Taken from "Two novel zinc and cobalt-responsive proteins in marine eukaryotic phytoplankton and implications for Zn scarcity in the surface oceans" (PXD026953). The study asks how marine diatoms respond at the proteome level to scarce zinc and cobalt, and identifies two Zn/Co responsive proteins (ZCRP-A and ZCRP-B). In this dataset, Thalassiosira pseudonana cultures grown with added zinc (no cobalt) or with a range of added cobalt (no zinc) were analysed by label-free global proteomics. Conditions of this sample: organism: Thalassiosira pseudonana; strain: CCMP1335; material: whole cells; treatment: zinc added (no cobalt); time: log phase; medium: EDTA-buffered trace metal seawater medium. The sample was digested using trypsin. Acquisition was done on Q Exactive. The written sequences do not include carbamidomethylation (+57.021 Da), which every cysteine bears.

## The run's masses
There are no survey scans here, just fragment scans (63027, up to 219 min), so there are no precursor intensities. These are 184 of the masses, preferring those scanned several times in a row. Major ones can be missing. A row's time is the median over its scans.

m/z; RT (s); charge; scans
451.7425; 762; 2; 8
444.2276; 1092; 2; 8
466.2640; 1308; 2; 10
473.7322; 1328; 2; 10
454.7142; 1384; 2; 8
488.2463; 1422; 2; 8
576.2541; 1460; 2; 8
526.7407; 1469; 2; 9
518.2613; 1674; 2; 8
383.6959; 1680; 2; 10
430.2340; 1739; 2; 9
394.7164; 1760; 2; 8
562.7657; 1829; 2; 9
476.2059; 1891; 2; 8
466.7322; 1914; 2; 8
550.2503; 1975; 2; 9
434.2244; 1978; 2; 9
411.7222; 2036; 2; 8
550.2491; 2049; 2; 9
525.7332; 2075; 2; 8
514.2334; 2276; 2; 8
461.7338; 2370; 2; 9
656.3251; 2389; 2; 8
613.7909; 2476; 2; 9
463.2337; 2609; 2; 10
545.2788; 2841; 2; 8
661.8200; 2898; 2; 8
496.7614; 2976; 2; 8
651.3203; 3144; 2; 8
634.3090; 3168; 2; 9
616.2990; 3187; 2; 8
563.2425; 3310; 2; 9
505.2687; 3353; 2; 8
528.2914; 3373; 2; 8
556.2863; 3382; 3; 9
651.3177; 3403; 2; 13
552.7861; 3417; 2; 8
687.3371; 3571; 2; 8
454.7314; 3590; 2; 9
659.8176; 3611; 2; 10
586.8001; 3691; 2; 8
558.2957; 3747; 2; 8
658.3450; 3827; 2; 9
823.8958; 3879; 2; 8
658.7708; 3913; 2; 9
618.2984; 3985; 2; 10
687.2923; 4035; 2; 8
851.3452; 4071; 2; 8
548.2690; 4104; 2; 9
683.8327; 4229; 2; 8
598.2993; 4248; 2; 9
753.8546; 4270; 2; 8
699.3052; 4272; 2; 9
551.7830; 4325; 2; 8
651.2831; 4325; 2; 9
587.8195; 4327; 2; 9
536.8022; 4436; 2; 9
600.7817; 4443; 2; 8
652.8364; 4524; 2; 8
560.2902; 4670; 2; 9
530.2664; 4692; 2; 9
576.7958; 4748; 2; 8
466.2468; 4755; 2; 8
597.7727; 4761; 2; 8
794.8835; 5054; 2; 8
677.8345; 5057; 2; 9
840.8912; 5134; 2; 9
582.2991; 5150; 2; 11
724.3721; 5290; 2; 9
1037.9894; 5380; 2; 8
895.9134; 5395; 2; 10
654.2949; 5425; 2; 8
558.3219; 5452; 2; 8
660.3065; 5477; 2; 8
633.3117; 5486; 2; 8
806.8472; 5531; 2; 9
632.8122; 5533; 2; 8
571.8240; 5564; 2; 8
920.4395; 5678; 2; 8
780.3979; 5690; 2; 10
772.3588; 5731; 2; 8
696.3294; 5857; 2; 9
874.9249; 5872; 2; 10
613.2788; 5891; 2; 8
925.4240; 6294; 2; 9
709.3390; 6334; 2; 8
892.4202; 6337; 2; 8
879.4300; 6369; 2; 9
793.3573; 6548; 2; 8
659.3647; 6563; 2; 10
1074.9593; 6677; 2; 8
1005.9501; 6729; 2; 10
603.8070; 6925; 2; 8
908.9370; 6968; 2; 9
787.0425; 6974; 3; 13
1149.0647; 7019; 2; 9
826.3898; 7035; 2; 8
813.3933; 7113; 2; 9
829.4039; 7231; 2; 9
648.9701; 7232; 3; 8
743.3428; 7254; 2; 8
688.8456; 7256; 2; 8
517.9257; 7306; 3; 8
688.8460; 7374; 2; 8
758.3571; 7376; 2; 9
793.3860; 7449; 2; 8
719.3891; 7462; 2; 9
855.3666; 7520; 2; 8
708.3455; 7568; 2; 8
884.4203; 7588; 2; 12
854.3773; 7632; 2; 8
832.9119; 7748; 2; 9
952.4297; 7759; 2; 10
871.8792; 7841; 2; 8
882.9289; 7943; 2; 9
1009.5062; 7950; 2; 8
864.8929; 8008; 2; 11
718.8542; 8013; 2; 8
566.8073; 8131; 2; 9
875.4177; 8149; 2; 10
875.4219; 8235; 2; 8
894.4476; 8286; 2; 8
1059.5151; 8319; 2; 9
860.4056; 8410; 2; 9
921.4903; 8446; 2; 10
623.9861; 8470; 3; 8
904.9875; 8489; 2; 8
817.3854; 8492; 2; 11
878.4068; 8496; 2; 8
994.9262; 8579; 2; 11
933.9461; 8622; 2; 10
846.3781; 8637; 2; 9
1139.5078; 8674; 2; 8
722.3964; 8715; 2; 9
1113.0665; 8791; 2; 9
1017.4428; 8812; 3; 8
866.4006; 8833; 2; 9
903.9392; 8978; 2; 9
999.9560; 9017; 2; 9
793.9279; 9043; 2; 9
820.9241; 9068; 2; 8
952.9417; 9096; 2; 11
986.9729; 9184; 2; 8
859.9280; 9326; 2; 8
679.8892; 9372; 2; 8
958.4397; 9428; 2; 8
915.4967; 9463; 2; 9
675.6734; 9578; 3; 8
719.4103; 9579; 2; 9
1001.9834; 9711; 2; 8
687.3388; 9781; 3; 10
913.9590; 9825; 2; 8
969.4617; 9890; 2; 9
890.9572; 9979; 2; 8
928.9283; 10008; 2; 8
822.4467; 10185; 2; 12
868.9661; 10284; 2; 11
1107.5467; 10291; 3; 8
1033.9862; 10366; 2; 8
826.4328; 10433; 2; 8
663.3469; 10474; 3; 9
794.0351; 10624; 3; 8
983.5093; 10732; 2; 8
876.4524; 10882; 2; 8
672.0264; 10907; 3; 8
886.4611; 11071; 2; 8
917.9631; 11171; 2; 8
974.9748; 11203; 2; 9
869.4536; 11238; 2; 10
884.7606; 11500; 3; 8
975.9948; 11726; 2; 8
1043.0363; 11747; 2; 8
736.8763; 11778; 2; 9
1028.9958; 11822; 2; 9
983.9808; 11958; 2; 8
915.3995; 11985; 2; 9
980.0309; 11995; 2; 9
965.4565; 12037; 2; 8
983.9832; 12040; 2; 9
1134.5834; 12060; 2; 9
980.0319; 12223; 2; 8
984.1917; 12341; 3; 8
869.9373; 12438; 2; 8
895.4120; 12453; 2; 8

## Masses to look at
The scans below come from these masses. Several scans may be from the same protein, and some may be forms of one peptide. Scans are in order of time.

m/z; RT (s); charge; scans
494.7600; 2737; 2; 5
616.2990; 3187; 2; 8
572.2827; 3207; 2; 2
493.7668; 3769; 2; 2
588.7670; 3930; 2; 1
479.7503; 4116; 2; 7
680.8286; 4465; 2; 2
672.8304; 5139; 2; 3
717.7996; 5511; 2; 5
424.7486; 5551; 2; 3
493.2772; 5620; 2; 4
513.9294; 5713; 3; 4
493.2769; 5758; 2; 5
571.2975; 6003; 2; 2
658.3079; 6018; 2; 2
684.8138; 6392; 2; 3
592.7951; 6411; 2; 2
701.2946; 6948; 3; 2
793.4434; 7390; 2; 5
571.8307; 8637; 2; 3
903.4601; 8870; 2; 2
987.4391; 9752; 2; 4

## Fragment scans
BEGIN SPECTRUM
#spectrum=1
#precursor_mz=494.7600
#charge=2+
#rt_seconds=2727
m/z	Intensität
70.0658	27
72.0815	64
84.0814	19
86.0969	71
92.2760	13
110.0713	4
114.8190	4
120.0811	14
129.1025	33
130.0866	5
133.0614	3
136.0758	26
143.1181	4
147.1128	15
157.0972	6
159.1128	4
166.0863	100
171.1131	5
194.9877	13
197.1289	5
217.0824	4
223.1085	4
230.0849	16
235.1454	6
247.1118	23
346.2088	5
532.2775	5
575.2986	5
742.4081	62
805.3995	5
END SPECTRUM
Peak identities: imm P = 70.0658, imm V = 72.0815, imm K-NH3 = 84.0814, imm L/I = 86.0969, y1-H2O = 129.1025, y1-NH3 = 130.0866, internal LG-CO = 143.1181, y1 = 147.1128, internal LG = 171.1131, b2 = 247.1118, y4 = 346.2088, y6 = 532.2775, y8 = 742.4081
Sequence: VM(+15.99)PLGEAGAK (high)
From: N-acetyl-gamma-glutamyl-phosphate reductase, urea cycle (AGPR, B8BUF7, Thalassiosira pseudonana)

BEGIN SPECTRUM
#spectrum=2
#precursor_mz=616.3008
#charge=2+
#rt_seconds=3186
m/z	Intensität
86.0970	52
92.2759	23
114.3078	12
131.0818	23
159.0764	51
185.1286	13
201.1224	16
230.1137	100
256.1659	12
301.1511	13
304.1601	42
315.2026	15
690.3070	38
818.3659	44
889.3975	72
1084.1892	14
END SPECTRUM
Peak identities: imm L/I = 86.0970, a2 = 131.0818, b2 = 159.0764, internal AI = 185.1286, b3 = 230.1137, internal AAI = 256.1659, y2 = 304.1601, y6 = 690.3070, y7 = 818.3659, y8 = 889.3975
Sequence: SAAIAQEAADER (very high)
From: TPM domain-containing protein (THAPSDRAFT_3233, B8BX72, Thalassiosira pseudonana)

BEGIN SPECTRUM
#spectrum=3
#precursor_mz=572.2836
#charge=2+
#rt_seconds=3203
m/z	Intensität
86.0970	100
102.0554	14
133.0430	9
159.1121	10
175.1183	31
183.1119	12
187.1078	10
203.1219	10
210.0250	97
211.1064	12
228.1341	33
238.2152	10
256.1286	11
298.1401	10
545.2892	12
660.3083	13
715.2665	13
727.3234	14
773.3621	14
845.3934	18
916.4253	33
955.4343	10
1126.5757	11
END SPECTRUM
Peak identities: imm L/I = 86.0970, imm C(cam) = 133.0430, y1 = 175.1183, b2-NH3 = 211.1064, b2 = 228.1341, y4 = 545.2892, y5 = 660.3083, y7 = 845.3934, y8 = 916.4253
Sequence: LNAGQDCPIR (very high)
From: Aminopeptidase (THAPS_269937, B5YLN3, Thalassiosira pseudonana)

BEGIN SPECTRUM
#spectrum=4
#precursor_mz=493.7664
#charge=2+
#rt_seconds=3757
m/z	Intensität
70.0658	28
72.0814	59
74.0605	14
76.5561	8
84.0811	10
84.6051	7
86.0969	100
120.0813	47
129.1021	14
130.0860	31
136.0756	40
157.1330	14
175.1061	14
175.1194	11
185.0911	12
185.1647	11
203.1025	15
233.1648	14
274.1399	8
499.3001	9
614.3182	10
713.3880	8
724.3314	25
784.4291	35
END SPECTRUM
Peak identities: imm P = 70.0658, imm V = 72.0814, a1 = 74.0605, imm L/I = 86.0969, a2 = 175.1061, y1 = 175.1194, b2-H2O = 185.0911, b2 = 203.1025, b3 = 274.1399, y4 = 499.3001, y5 = 614.3182, y6 = 713.3880, y7 = 784.4291
Sequence: TTAVDNLPR (very high)
From: Glutamine synthetase (GLNA, B8CFZ9, Thalassiosira pseudonana)

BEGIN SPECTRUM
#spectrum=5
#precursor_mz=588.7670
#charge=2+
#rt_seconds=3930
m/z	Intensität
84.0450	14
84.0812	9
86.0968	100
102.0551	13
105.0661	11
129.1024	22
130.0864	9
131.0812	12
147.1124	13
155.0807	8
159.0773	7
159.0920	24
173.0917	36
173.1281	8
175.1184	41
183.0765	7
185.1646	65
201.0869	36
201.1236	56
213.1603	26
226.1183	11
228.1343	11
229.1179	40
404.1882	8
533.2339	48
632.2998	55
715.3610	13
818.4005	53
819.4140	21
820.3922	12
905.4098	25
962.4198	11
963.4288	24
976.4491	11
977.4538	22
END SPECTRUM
Peak identities: imm E-H2O = 84.0450, a1 = 102.0551, imm W = 159.0920, a2 = 173.0917, y1 = 175.1184, b2-H2O = 183.0765, b2 = 201.0869, y3 = 404.1882, y4 = 533.2339, y5 = 632.2998, y7 = 905.4098, y8 = 976.4491
Sequence: EAASWVENDR (very high)
From: N-acetyl-gamma-glutamyl-phosphate reductase, urea cycle (AGPR, B8BUF7, Thalassiosira pseudonana)

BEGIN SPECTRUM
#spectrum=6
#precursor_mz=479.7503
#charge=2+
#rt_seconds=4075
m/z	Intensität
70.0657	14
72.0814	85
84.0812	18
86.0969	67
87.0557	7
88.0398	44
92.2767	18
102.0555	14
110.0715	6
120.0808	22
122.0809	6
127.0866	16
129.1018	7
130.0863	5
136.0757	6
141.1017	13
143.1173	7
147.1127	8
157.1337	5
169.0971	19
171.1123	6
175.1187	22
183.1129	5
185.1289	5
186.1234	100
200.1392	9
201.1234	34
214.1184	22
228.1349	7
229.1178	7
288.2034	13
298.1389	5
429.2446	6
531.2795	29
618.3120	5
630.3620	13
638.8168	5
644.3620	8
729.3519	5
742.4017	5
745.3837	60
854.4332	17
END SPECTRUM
Peak identities: imm V = 72.0814, imm L/I = 86.0969, a1 = 87.0557, imm D = 88.0398, imm E = 102.0555, y1 = 175.1187, a2 = 186.1234, b2 = 214.1184, y2 = 288.2034, y5 = 630.3620, y6 = 745.3837
Sequence: NVDVNELR (very high)
From: Glutamate synthase (gltD, B8C4A8, Thalassiosira pseudonana)

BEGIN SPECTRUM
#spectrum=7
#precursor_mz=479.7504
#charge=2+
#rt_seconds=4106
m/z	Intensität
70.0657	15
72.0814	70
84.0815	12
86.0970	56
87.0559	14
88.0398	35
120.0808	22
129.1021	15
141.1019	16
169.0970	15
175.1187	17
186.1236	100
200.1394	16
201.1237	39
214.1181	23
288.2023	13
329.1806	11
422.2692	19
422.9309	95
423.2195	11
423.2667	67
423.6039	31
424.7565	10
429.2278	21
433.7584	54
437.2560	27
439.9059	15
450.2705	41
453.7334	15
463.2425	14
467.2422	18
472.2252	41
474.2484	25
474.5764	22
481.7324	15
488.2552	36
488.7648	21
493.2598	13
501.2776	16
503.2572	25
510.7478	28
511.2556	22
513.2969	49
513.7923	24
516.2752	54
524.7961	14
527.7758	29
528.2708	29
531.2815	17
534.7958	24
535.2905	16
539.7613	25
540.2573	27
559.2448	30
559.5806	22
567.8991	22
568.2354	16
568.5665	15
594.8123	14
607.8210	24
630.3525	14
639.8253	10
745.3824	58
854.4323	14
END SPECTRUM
Same precursor as scan 6. The peaks in common include scan 6's b2, y1, y2, y5 and y6.
Peak identities: imm V = 72.0814, imm L/I = 86.0970, a1 = 87.0559, imm D = 88.0398, y1 = 175.1187, a2 = 186.1236, b2 = 214.1181, y2 = 288.2023, y4 = 531.2815, y5 = 630.3525, y6 = 745.3824
Sequence: NVDVNELR (high)
From: Glutamate synthase (gltD, B8C4A8, Thalassiosira pseudonana)

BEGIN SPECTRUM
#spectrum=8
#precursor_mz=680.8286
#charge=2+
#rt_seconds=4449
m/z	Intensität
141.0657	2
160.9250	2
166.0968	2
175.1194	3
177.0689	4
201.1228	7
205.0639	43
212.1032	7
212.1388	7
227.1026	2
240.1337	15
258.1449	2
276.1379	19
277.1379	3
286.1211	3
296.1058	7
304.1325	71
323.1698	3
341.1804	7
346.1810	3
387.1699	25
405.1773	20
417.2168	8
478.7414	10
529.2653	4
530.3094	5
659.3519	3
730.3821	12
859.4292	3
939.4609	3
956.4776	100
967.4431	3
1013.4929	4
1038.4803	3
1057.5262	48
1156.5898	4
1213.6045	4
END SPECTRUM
Peak identities: b2-CH4SO = 141.0657, y1 = 175.1194, a2 = 177.0689, internal VT = 201.1228, b2 = 205.0639, internal PE = 227.1026, b3-CH4SO = 240.1337, internal GVT = 258.1449, a3 = 276.1379, b3-H2O = 286.1211, b3 = 304.1325, b4-CH4SO = 341.1804, y3 = 346.1810, b4-H2O = 387.1699, b4 = 405.1773, y4 = 417.2168, y9²⁺ = 478.7414, y10²⁺ = 529.2653, y5 = 530.3094, y6 = 659.3519, y7 = 730.3821, y8 = 859.4292, y9-NH3 = 939.4609, y9 = 956.4776, y10 = 1057.5262, y11 = 1156.5898, y12 = 1213.6045
Sequence: M(+15.99)GVTPEAELANGR (very high)
From: Tp-RedCAP (A0ABF7PQ86, Thalassiosira pseudonana)

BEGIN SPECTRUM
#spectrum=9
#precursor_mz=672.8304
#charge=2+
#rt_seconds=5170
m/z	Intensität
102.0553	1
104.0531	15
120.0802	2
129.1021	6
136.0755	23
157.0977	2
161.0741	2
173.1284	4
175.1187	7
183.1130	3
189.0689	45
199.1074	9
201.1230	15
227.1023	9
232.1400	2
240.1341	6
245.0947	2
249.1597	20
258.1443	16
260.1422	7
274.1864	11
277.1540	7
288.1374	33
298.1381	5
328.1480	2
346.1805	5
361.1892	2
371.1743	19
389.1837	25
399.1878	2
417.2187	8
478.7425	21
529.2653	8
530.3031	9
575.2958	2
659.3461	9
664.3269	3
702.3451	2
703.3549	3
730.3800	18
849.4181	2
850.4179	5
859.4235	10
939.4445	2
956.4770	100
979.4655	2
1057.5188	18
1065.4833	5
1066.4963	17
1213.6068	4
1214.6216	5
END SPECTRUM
Against scan 8, the neutral mass is about 16.00 Da lighter. Recurring here: that scan's y6, y7, y8, y9, y9²⁺, y10, y10²⁺ and y12. Moved by the same mass: scan 8's b2 to 189.0689, b3 to 288.1374, b4 to 389.1837.
Peak identities: imm E = 102.0553, imm M = 104.0531, internal GV-CO = 129.1021, internal GV = 157.0977, a2 = 161.0741, internal VT-CO = 173.1284, y1 = 175.1187, internal VT-H2O = 183.1130, b2 = 189.0689, internal TP = 199.1074, internal VT = 201.1230, internal PE = 227.1023, y2 = 232.1400, internal GVT-H2O = 240.1341, internal GVT = 258.1443, a3 = 260.1422, b3 = 288.1374, internal PEA = 298.1381, internal TPE = 328.1480, y3 = 346.1805, a4 = 361.1892, b4-H2O = 371.1743, b4 = 389.1837, internal TPEA = 399.1878, y4 = 417.2187, y9²⁺ = 478.7425, y10²⁺ = 529.2653, y5 = 530.3031, y6 = 659.3461, y7 = 730.3800, y8 = 859.4235, y9-NH3 = 939.4445, y9 = 956.4770, y10 = 1057.5188, y12 = 1213.6068
Sequence: MGVTPEAELANGR (very high)
From: Tp-RedCAP (A0ABF7PQ86, Thalassiosira pseudonana)

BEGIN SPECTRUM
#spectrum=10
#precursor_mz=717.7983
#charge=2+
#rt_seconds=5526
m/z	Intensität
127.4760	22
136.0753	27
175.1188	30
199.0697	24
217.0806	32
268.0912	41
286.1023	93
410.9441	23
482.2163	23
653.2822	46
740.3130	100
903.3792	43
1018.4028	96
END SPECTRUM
Peak identities: imm Y = 136.0753, y1 = 175.1188, b2-H2O = 199.0697, b2 = 217.0806, b3-H2O = 286.1023, y3 = 482.2163, y5 = 653.2822, y6 = 740.3130, y7 = 903.3792, y8 = 1018.4028
Sequence: DTSLDYSGNFCR (very high)
From: Citrate synthase (CSN1, B8CEG2, Thalassiosira pseudonana)

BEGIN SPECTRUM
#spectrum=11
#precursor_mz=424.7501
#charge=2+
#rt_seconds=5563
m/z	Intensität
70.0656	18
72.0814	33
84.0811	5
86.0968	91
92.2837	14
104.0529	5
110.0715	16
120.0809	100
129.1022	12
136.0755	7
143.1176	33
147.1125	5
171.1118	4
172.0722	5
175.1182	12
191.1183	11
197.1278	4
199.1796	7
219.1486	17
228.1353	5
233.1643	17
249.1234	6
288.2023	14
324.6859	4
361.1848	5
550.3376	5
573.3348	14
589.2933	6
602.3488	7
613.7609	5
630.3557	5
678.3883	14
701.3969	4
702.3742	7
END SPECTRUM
Peak identities: no ion series assigned
Sequence: none found

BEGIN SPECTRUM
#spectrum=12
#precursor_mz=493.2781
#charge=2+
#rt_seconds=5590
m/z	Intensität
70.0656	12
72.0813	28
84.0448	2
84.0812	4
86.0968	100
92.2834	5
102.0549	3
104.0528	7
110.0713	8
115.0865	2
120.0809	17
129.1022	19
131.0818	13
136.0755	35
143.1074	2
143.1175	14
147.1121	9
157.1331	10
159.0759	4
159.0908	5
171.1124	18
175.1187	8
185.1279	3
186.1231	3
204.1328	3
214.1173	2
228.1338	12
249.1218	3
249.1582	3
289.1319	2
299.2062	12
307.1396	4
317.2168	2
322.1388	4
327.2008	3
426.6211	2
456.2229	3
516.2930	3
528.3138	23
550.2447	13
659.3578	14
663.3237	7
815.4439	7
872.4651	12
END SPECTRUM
Peak identities: imm P = 70.0656, imm V = 72.0813, imm K-NH3 = 84.0812, imm L/I = 86.0968, imm M = 104.0528, y1-H2O = 129.1022, a2 = 143.1175, y1 = 147.1121, b2 = 171.1124, y2-H2O = 186.1231, y2 = 204.1328, internal GGV = 214.1173, b3 = 228.1338, y3-H2O = 299.2062, y3 = 317.2168, b4 = 327.2008, internal MPNL = 456.2229, y5 = 528.3138, y6 = 659.3578, y8 = 815.4439, y9 = 872.4651
Sequence: LGGVMPNLGK (very high)
From: Tp-RedCAP (A0ABF7PQ86, Thalassiosira pseudonana)

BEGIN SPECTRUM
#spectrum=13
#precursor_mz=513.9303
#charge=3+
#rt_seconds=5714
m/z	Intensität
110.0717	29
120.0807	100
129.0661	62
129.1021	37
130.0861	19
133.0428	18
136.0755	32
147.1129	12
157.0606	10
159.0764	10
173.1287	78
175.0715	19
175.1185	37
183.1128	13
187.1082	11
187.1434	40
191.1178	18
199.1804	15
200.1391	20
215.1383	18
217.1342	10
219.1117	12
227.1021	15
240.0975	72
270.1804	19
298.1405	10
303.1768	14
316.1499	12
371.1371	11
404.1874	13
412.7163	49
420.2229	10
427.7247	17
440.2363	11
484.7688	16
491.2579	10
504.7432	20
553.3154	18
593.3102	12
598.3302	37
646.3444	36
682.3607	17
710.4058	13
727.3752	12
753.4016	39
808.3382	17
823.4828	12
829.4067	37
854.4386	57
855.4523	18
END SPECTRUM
Peak identities: imm H = 110.0717, y1 = 175.1185, b2-H2O = 240.0975, internal VDT-H2O = 298.1405, y2 = 303.1768, internal VDT = 316.1499, y7²⁺ = 427.7247, y3 = 440.2363, y4 = 553.3154, y5 = 682.3607, y6 = 753.4016, y7 = 854.4386
Sequence: EQVDTLTAELHQR (very high)
From: Citrate synthase (CSN1, B8CEG2, Thalassiosira pseudonana)

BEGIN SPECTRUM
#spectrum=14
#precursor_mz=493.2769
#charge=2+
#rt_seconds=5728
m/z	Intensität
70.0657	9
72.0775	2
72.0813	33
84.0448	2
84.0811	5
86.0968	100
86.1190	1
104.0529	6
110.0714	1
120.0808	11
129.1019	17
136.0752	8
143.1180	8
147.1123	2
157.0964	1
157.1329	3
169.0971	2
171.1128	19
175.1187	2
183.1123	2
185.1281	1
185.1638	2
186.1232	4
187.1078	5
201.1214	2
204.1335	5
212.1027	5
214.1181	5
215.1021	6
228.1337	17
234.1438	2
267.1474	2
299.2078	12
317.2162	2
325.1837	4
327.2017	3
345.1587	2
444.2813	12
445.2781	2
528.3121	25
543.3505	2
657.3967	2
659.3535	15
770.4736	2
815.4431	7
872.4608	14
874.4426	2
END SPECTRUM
Same precursor as scan 12, but 2 min later. The peaks in common include scan 12's b4, y1, y2, y3, y5, y6, y8 and y9.
Peak identities: imm P = 70.0657, imm V = 72.0813, imm K-NH3 = 84.0811, imm L/I = 86.0968, imm M = 104.0529, y1-H2O = 129.1019, a2 = 143.1180, y1 = 147.1123, internal GV = 157.0964, b2 = 171.1128, y2-H2O = 186.1232, y2-NH3 = 187.1078, y2 = 204.1335, internal PN = 212.1027, internal GGV = 214.1181, b3 = 228.1337, y3-H2O = 299.2078, y3 = 317.2162, internal PNL = 325.1837, b4 = 327.2017, internal GGVM = 345.1587, y5 = 528.3121, y6 = 659.3535, y8 = 815.4431, y9 = 872.4608
Sequence: LGGVMPNLGK (very high)
From: Tp-RedCAP (A0ABF7PQ86, Thalassiosira pseudonana)

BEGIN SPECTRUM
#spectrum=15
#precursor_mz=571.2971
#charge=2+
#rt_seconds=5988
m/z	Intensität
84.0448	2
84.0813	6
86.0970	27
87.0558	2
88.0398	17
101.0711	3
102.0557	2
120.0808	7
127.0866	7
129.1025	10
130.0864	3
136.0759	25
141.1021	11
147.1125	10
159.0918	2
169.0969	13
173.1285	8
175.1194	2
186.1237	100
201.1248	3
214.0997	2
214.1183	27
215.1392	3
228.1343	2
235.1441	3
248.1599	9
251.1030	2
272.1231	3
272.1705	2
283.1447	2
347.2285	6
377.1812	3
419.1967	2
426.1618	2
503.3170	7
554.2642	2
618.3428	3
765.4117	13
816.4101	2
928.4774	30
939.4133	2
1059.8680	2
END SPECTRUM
Peak identities: imm K-NH3 = 84.0813, a1 = 87.0558, imm D = 88.0398, imm F = 120.0808, y1-H2O = 129.1025, y1-NH3 = 130.0864, imm Y = 136.0759, y1 = 147.1125, internal VT-CO = 173.1285, a2 = 186.1237, internal VT = 201.1248, b2 = 214.1183, y2 = 248.1599, internal DGV = 272.1231, y3 = 347.2285, b3 = 377.1812, internal YFD = 426.1618, y5 = 503.3170, y6 = 618.3428, y7 = 765.4117, y8 = 928.4774
Sequence: NVYFDGVVTK (very high)
From: Citrate synthase (CSN1, B8CEG2, Thalassiosira pseudonana)

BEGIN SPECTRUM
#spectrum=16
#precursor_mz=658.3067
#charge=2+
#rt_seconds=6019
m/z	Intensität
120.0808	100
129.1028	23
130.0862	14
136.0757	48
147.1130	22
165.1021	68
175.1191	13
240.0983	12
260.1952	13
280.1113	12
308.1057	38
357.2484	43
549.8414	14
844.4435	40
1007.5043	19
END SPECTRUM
Peak identities: imm F = 120.0808, y1-H2O = 129.1028, y1-NH3 = 130.0862, imm Y = 136.0757, y1 = 147.1130, y2 = 260.1952, a2 = 280.1113, b2 = 308.1057, y3 = 357.2484, y8 = 844.4435, y9 = 1007.5043
Sequence: FCYGEDSVPLK with an M+1 precursor (very high)
From: Aspartate aminotransferase (AAT1_2, B5YN39, Thalassiosira pseudonana)

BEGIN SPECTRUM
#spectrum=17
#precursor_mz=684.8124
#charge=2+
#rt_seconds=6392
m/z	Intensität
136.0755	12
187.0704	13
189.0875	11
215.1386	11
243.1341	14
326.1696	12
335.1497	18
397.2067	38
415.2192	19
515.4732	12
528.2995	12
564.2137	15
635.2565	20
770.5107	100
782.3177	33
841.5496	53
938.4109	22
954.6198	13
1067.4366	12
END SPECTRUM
Peak identities: b2 = 189.0875, y2 = 335.1497, y5 = 564.2137, y6 = 635.2565, y7 = 782.3177, y9 = 938.4109, y10 = 1067.4366
Sequence: TSIEGVFAGGDCR (very high)
From: Glutamate synthase (gltD, B8C4A8, Thalassiosira pseudonana)

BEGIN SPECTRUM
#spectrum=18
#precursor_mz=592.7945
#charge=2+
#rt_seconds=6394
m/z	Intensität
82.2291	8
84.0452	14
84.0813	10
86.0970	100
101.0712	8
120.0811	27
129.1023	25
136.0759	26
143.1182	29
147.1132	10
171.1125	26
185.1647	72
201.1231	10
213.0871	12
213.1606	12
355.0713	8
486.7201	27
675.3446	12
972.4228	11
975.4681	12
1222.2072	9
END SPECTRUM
Peak identities: no ion series assigned
Sequence: unidentified

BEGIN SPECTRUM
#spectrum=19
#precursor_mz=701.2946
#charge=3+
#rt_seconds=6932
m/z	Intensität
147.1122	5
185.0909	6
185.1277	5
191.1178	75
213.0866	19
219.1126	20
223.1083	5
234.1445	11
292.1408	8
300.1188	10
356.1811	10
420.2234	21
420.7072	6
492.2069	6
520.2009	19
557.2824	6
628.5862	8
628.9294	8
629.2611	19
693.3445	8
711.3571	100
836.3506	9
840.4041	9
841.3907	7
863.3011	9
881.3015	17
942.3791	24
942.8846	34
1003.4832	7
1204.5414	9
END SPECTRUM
Peak identities: y1 = 147.1122, internal PD-CO = 185.0909, a2 = 191.1178, internal PD = 213.0866, b2 = 219.1126, y2 = 234.1445, internal PGH = 292.1408, internal PDS = 300.1188, y6²⁺ = 356.1811, y3 = 420.2234, y7²⁺ = 420.7072, internal PDSGY = 520.2009, y4 = 557.2824, y6-H2O = 693.3445, y6 = 711.3571, y14²⁺ = 836.3506, y7 = 840.4041, y16²⁺ = 942.3791, y16²⁺ M+1 = 942.8846, y8 = 1003.4832, y10 = 1204.5414
Sequence: AFPDSGYCNSYEPGHWSK (very high)
From: Chitin-binding type-3 domain-containing protein (THAPSDRAFT_bd1882, B8LEN2, Thalassiosira pseudonana)

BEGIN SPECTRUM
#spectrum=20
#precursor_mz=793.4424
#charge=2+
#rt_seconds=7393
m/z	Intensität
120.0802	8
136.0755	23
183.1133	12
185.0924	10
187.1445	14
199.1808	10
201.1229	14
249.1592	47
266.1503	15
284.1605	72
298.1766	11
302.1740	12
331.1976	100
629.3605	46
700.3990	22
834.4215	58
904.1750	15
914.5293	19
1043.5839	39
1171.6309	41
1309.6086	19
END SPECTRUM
Peak identities: b2-H2O = 183.1133, internal PS = 185.0924, b2 = 201.1229, b3-H2O = 284.1605, b3 = 302.1740, y3 = 331.1976, y6 = 629.3605, y7 = 700.3990, y9 = 914.5293, y11 = 1171.6309
Sequence: VTTLQETLAAQVPSK (very high)
From: Citrate synthase (CSN1, B8CEG2, Thalassiosira pseudonana)

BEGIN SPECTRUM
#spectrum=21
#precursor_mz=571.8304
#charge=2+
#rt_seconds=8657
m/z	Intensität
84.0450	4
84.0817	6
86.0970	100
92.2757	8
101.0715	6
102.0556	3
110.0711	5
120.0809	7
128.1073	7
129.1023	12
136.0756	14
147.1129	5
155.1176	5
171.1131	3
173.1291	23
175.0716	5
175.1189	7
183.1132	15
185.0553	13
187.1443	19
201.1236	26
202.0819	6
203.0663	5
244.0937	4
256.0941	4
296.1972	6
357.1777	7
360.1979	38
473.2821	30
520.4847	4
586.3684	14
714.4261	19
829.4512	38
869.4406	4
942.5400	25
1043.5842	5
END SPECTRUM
Peak identities: imm Q-NH3 = 84.0450, imm L/I = 86.0970, imm Q = 101.0715, internal IG = 171.1131, a2 = 173.1291, y1 = 175.1189, b2-H2O = 183.1132, b2 = 201.1236, internal DQ = 244.0937, b3-H2O = 296.1972, internal IDQ = 357.1777, y4 = 360.1979, y5 = 473.2821, y6 = 586.3684, y7 = 714.4261, y8 = 829.4512, y9 = 942.5400, y10 = 1043.5842
Sequence: VTIDQLIGGAR (very high)
From: Citrate synthase (CSN1, B8CEG2, Thalassiosira pseudonana)

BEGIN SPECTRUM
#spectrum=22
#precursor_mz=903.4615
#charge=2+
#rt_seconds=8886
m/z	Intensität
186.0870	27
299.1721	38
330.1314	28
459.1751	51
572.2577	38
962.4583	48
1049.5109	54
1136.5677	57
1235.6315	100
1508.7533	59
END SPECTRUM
Peak identities: b2 = 186.0870, b3 = 299.1721, y8 = 962.4583, y9 = 1049.5109
Sequence: QGLPFTLSPEYQAAQR (high)
From: Transmembrane protein (THAPSDRAFT_11169, B8LD93, Thalassiosira pseudonana)

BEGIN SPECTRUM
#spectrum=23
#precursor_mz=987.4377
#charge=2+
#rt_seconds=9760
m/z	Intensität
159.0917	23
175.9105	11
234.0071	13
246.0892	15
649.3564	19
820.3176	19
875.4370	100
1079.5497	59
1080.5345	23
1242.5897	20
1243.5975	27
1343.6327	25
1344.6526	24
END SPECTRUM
Peak identities: imm W = 159.0917, y6 = 649.3564, y8 = 875.4370, y11 = 1242.5897, y11 M+1 = 1243.5975, y12 = 1343.6327
Sequence: VDDDWTYGFPELSSSQK (high)
From: N-acetyl-gamma-glutamyl-phosphate reductase, urea cycle (AGPR, B8BUF7, Thalassiosira pseudonana)

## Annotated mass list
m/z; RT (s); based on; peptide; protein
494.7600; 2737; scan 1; VM(+15.99)PLGEAGAK; AGPR
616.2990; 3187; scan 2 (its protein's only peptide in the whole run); SAAIAQEAADER; TPM domain-containing protein (B8BX72) (rests on one peptide)
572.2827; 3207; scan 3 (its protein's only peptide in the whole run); LNAGQDCPIR; Aminopeptidase (B5YLN3) (rests on one peptide)
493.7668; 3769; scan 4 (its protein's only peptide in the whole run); TTAVDNLPR; GLNA (rests on one peptide)
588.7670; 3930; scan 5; EAASWVENDR; AGPR
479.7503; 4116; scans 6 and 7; NVDVNELR; gltD
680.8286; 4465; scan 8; M(+15.99)GVTPEAELANGR; Tp-RedCAP (A0ABF7PQ86)
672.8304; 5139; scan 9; MGVTPEAELANGR; Tp-RedCAP (A0ABF7PQ86)
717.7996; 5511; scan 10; DTSLDYSGNFCR; CSN1
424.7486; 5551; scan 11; no label; -
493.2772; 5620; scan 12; LGGVMPNLGK; Tp-RedCAP (A0ABF7PQ86)
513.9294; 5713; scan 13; EQVDTLTAELHQR; CSN1
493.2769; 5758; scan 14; LGGVMPNLGK; Tp-RedCAP (A0ABF7PQ86)
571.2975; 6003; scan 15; NVYFDGVVTK; CSN1
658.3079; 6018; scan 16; FCYGEDSVPLK with an M+1 precursor; Aspartate aminotransferase (B5YN39)
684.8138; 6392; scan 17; TSIEGVFAGGDCR; gltD
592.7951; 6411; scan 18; no label; -
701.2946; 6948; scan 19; AFPDSGYCNSYEPGHWSK; Chitin-binding type-3 domain-containing protein (B8LEN2)
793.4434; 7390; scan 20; VTTLQETLAAQVPSK; CSN1
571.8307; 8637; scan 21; VTIDQLIGGAR; CSN1
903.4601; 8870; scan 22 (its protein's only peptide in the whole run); QGLPFTLSPEYQAAQR; Transmembrane protein (B8LD93) (rests on one peptide)
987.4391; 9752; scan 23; VDDDWTYGFPELSSSQK; AGPR

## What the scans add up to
- Scans 1, 5 and 23: 3 peptides of N-acetyl-gamma-glutamyl-phosphate reductase, urea cycle (AGPR, B8BUF7, Thalassiosira pseudonana). These scans cover residues 104-113, 125-141 and 280-289 of its 357 residues.
- Scans 6, 7 and 17: 2 peptides of Glutamate synthase (gltD, B8C4A8, Thalassiosira pseudonana). These scans cover residues 175-182 and 400-412 of its 463 residues.
- Scans 8, 9, 12 and 14: 2 peptides of Tp-RedCAP (A0ABF7PQ86, Thalassiosira pseudonana). These scans cover residues 130-152 of its 185 residues.
- Scans 10, 13, 15, 20 and 21: 5 peptides of Citrate synthase (CSN1, B8CEG2, Thalassiosira pseudonana). These scans cover residues 31-45, 64-74, 136-148 and 224-245 of its 473 residues.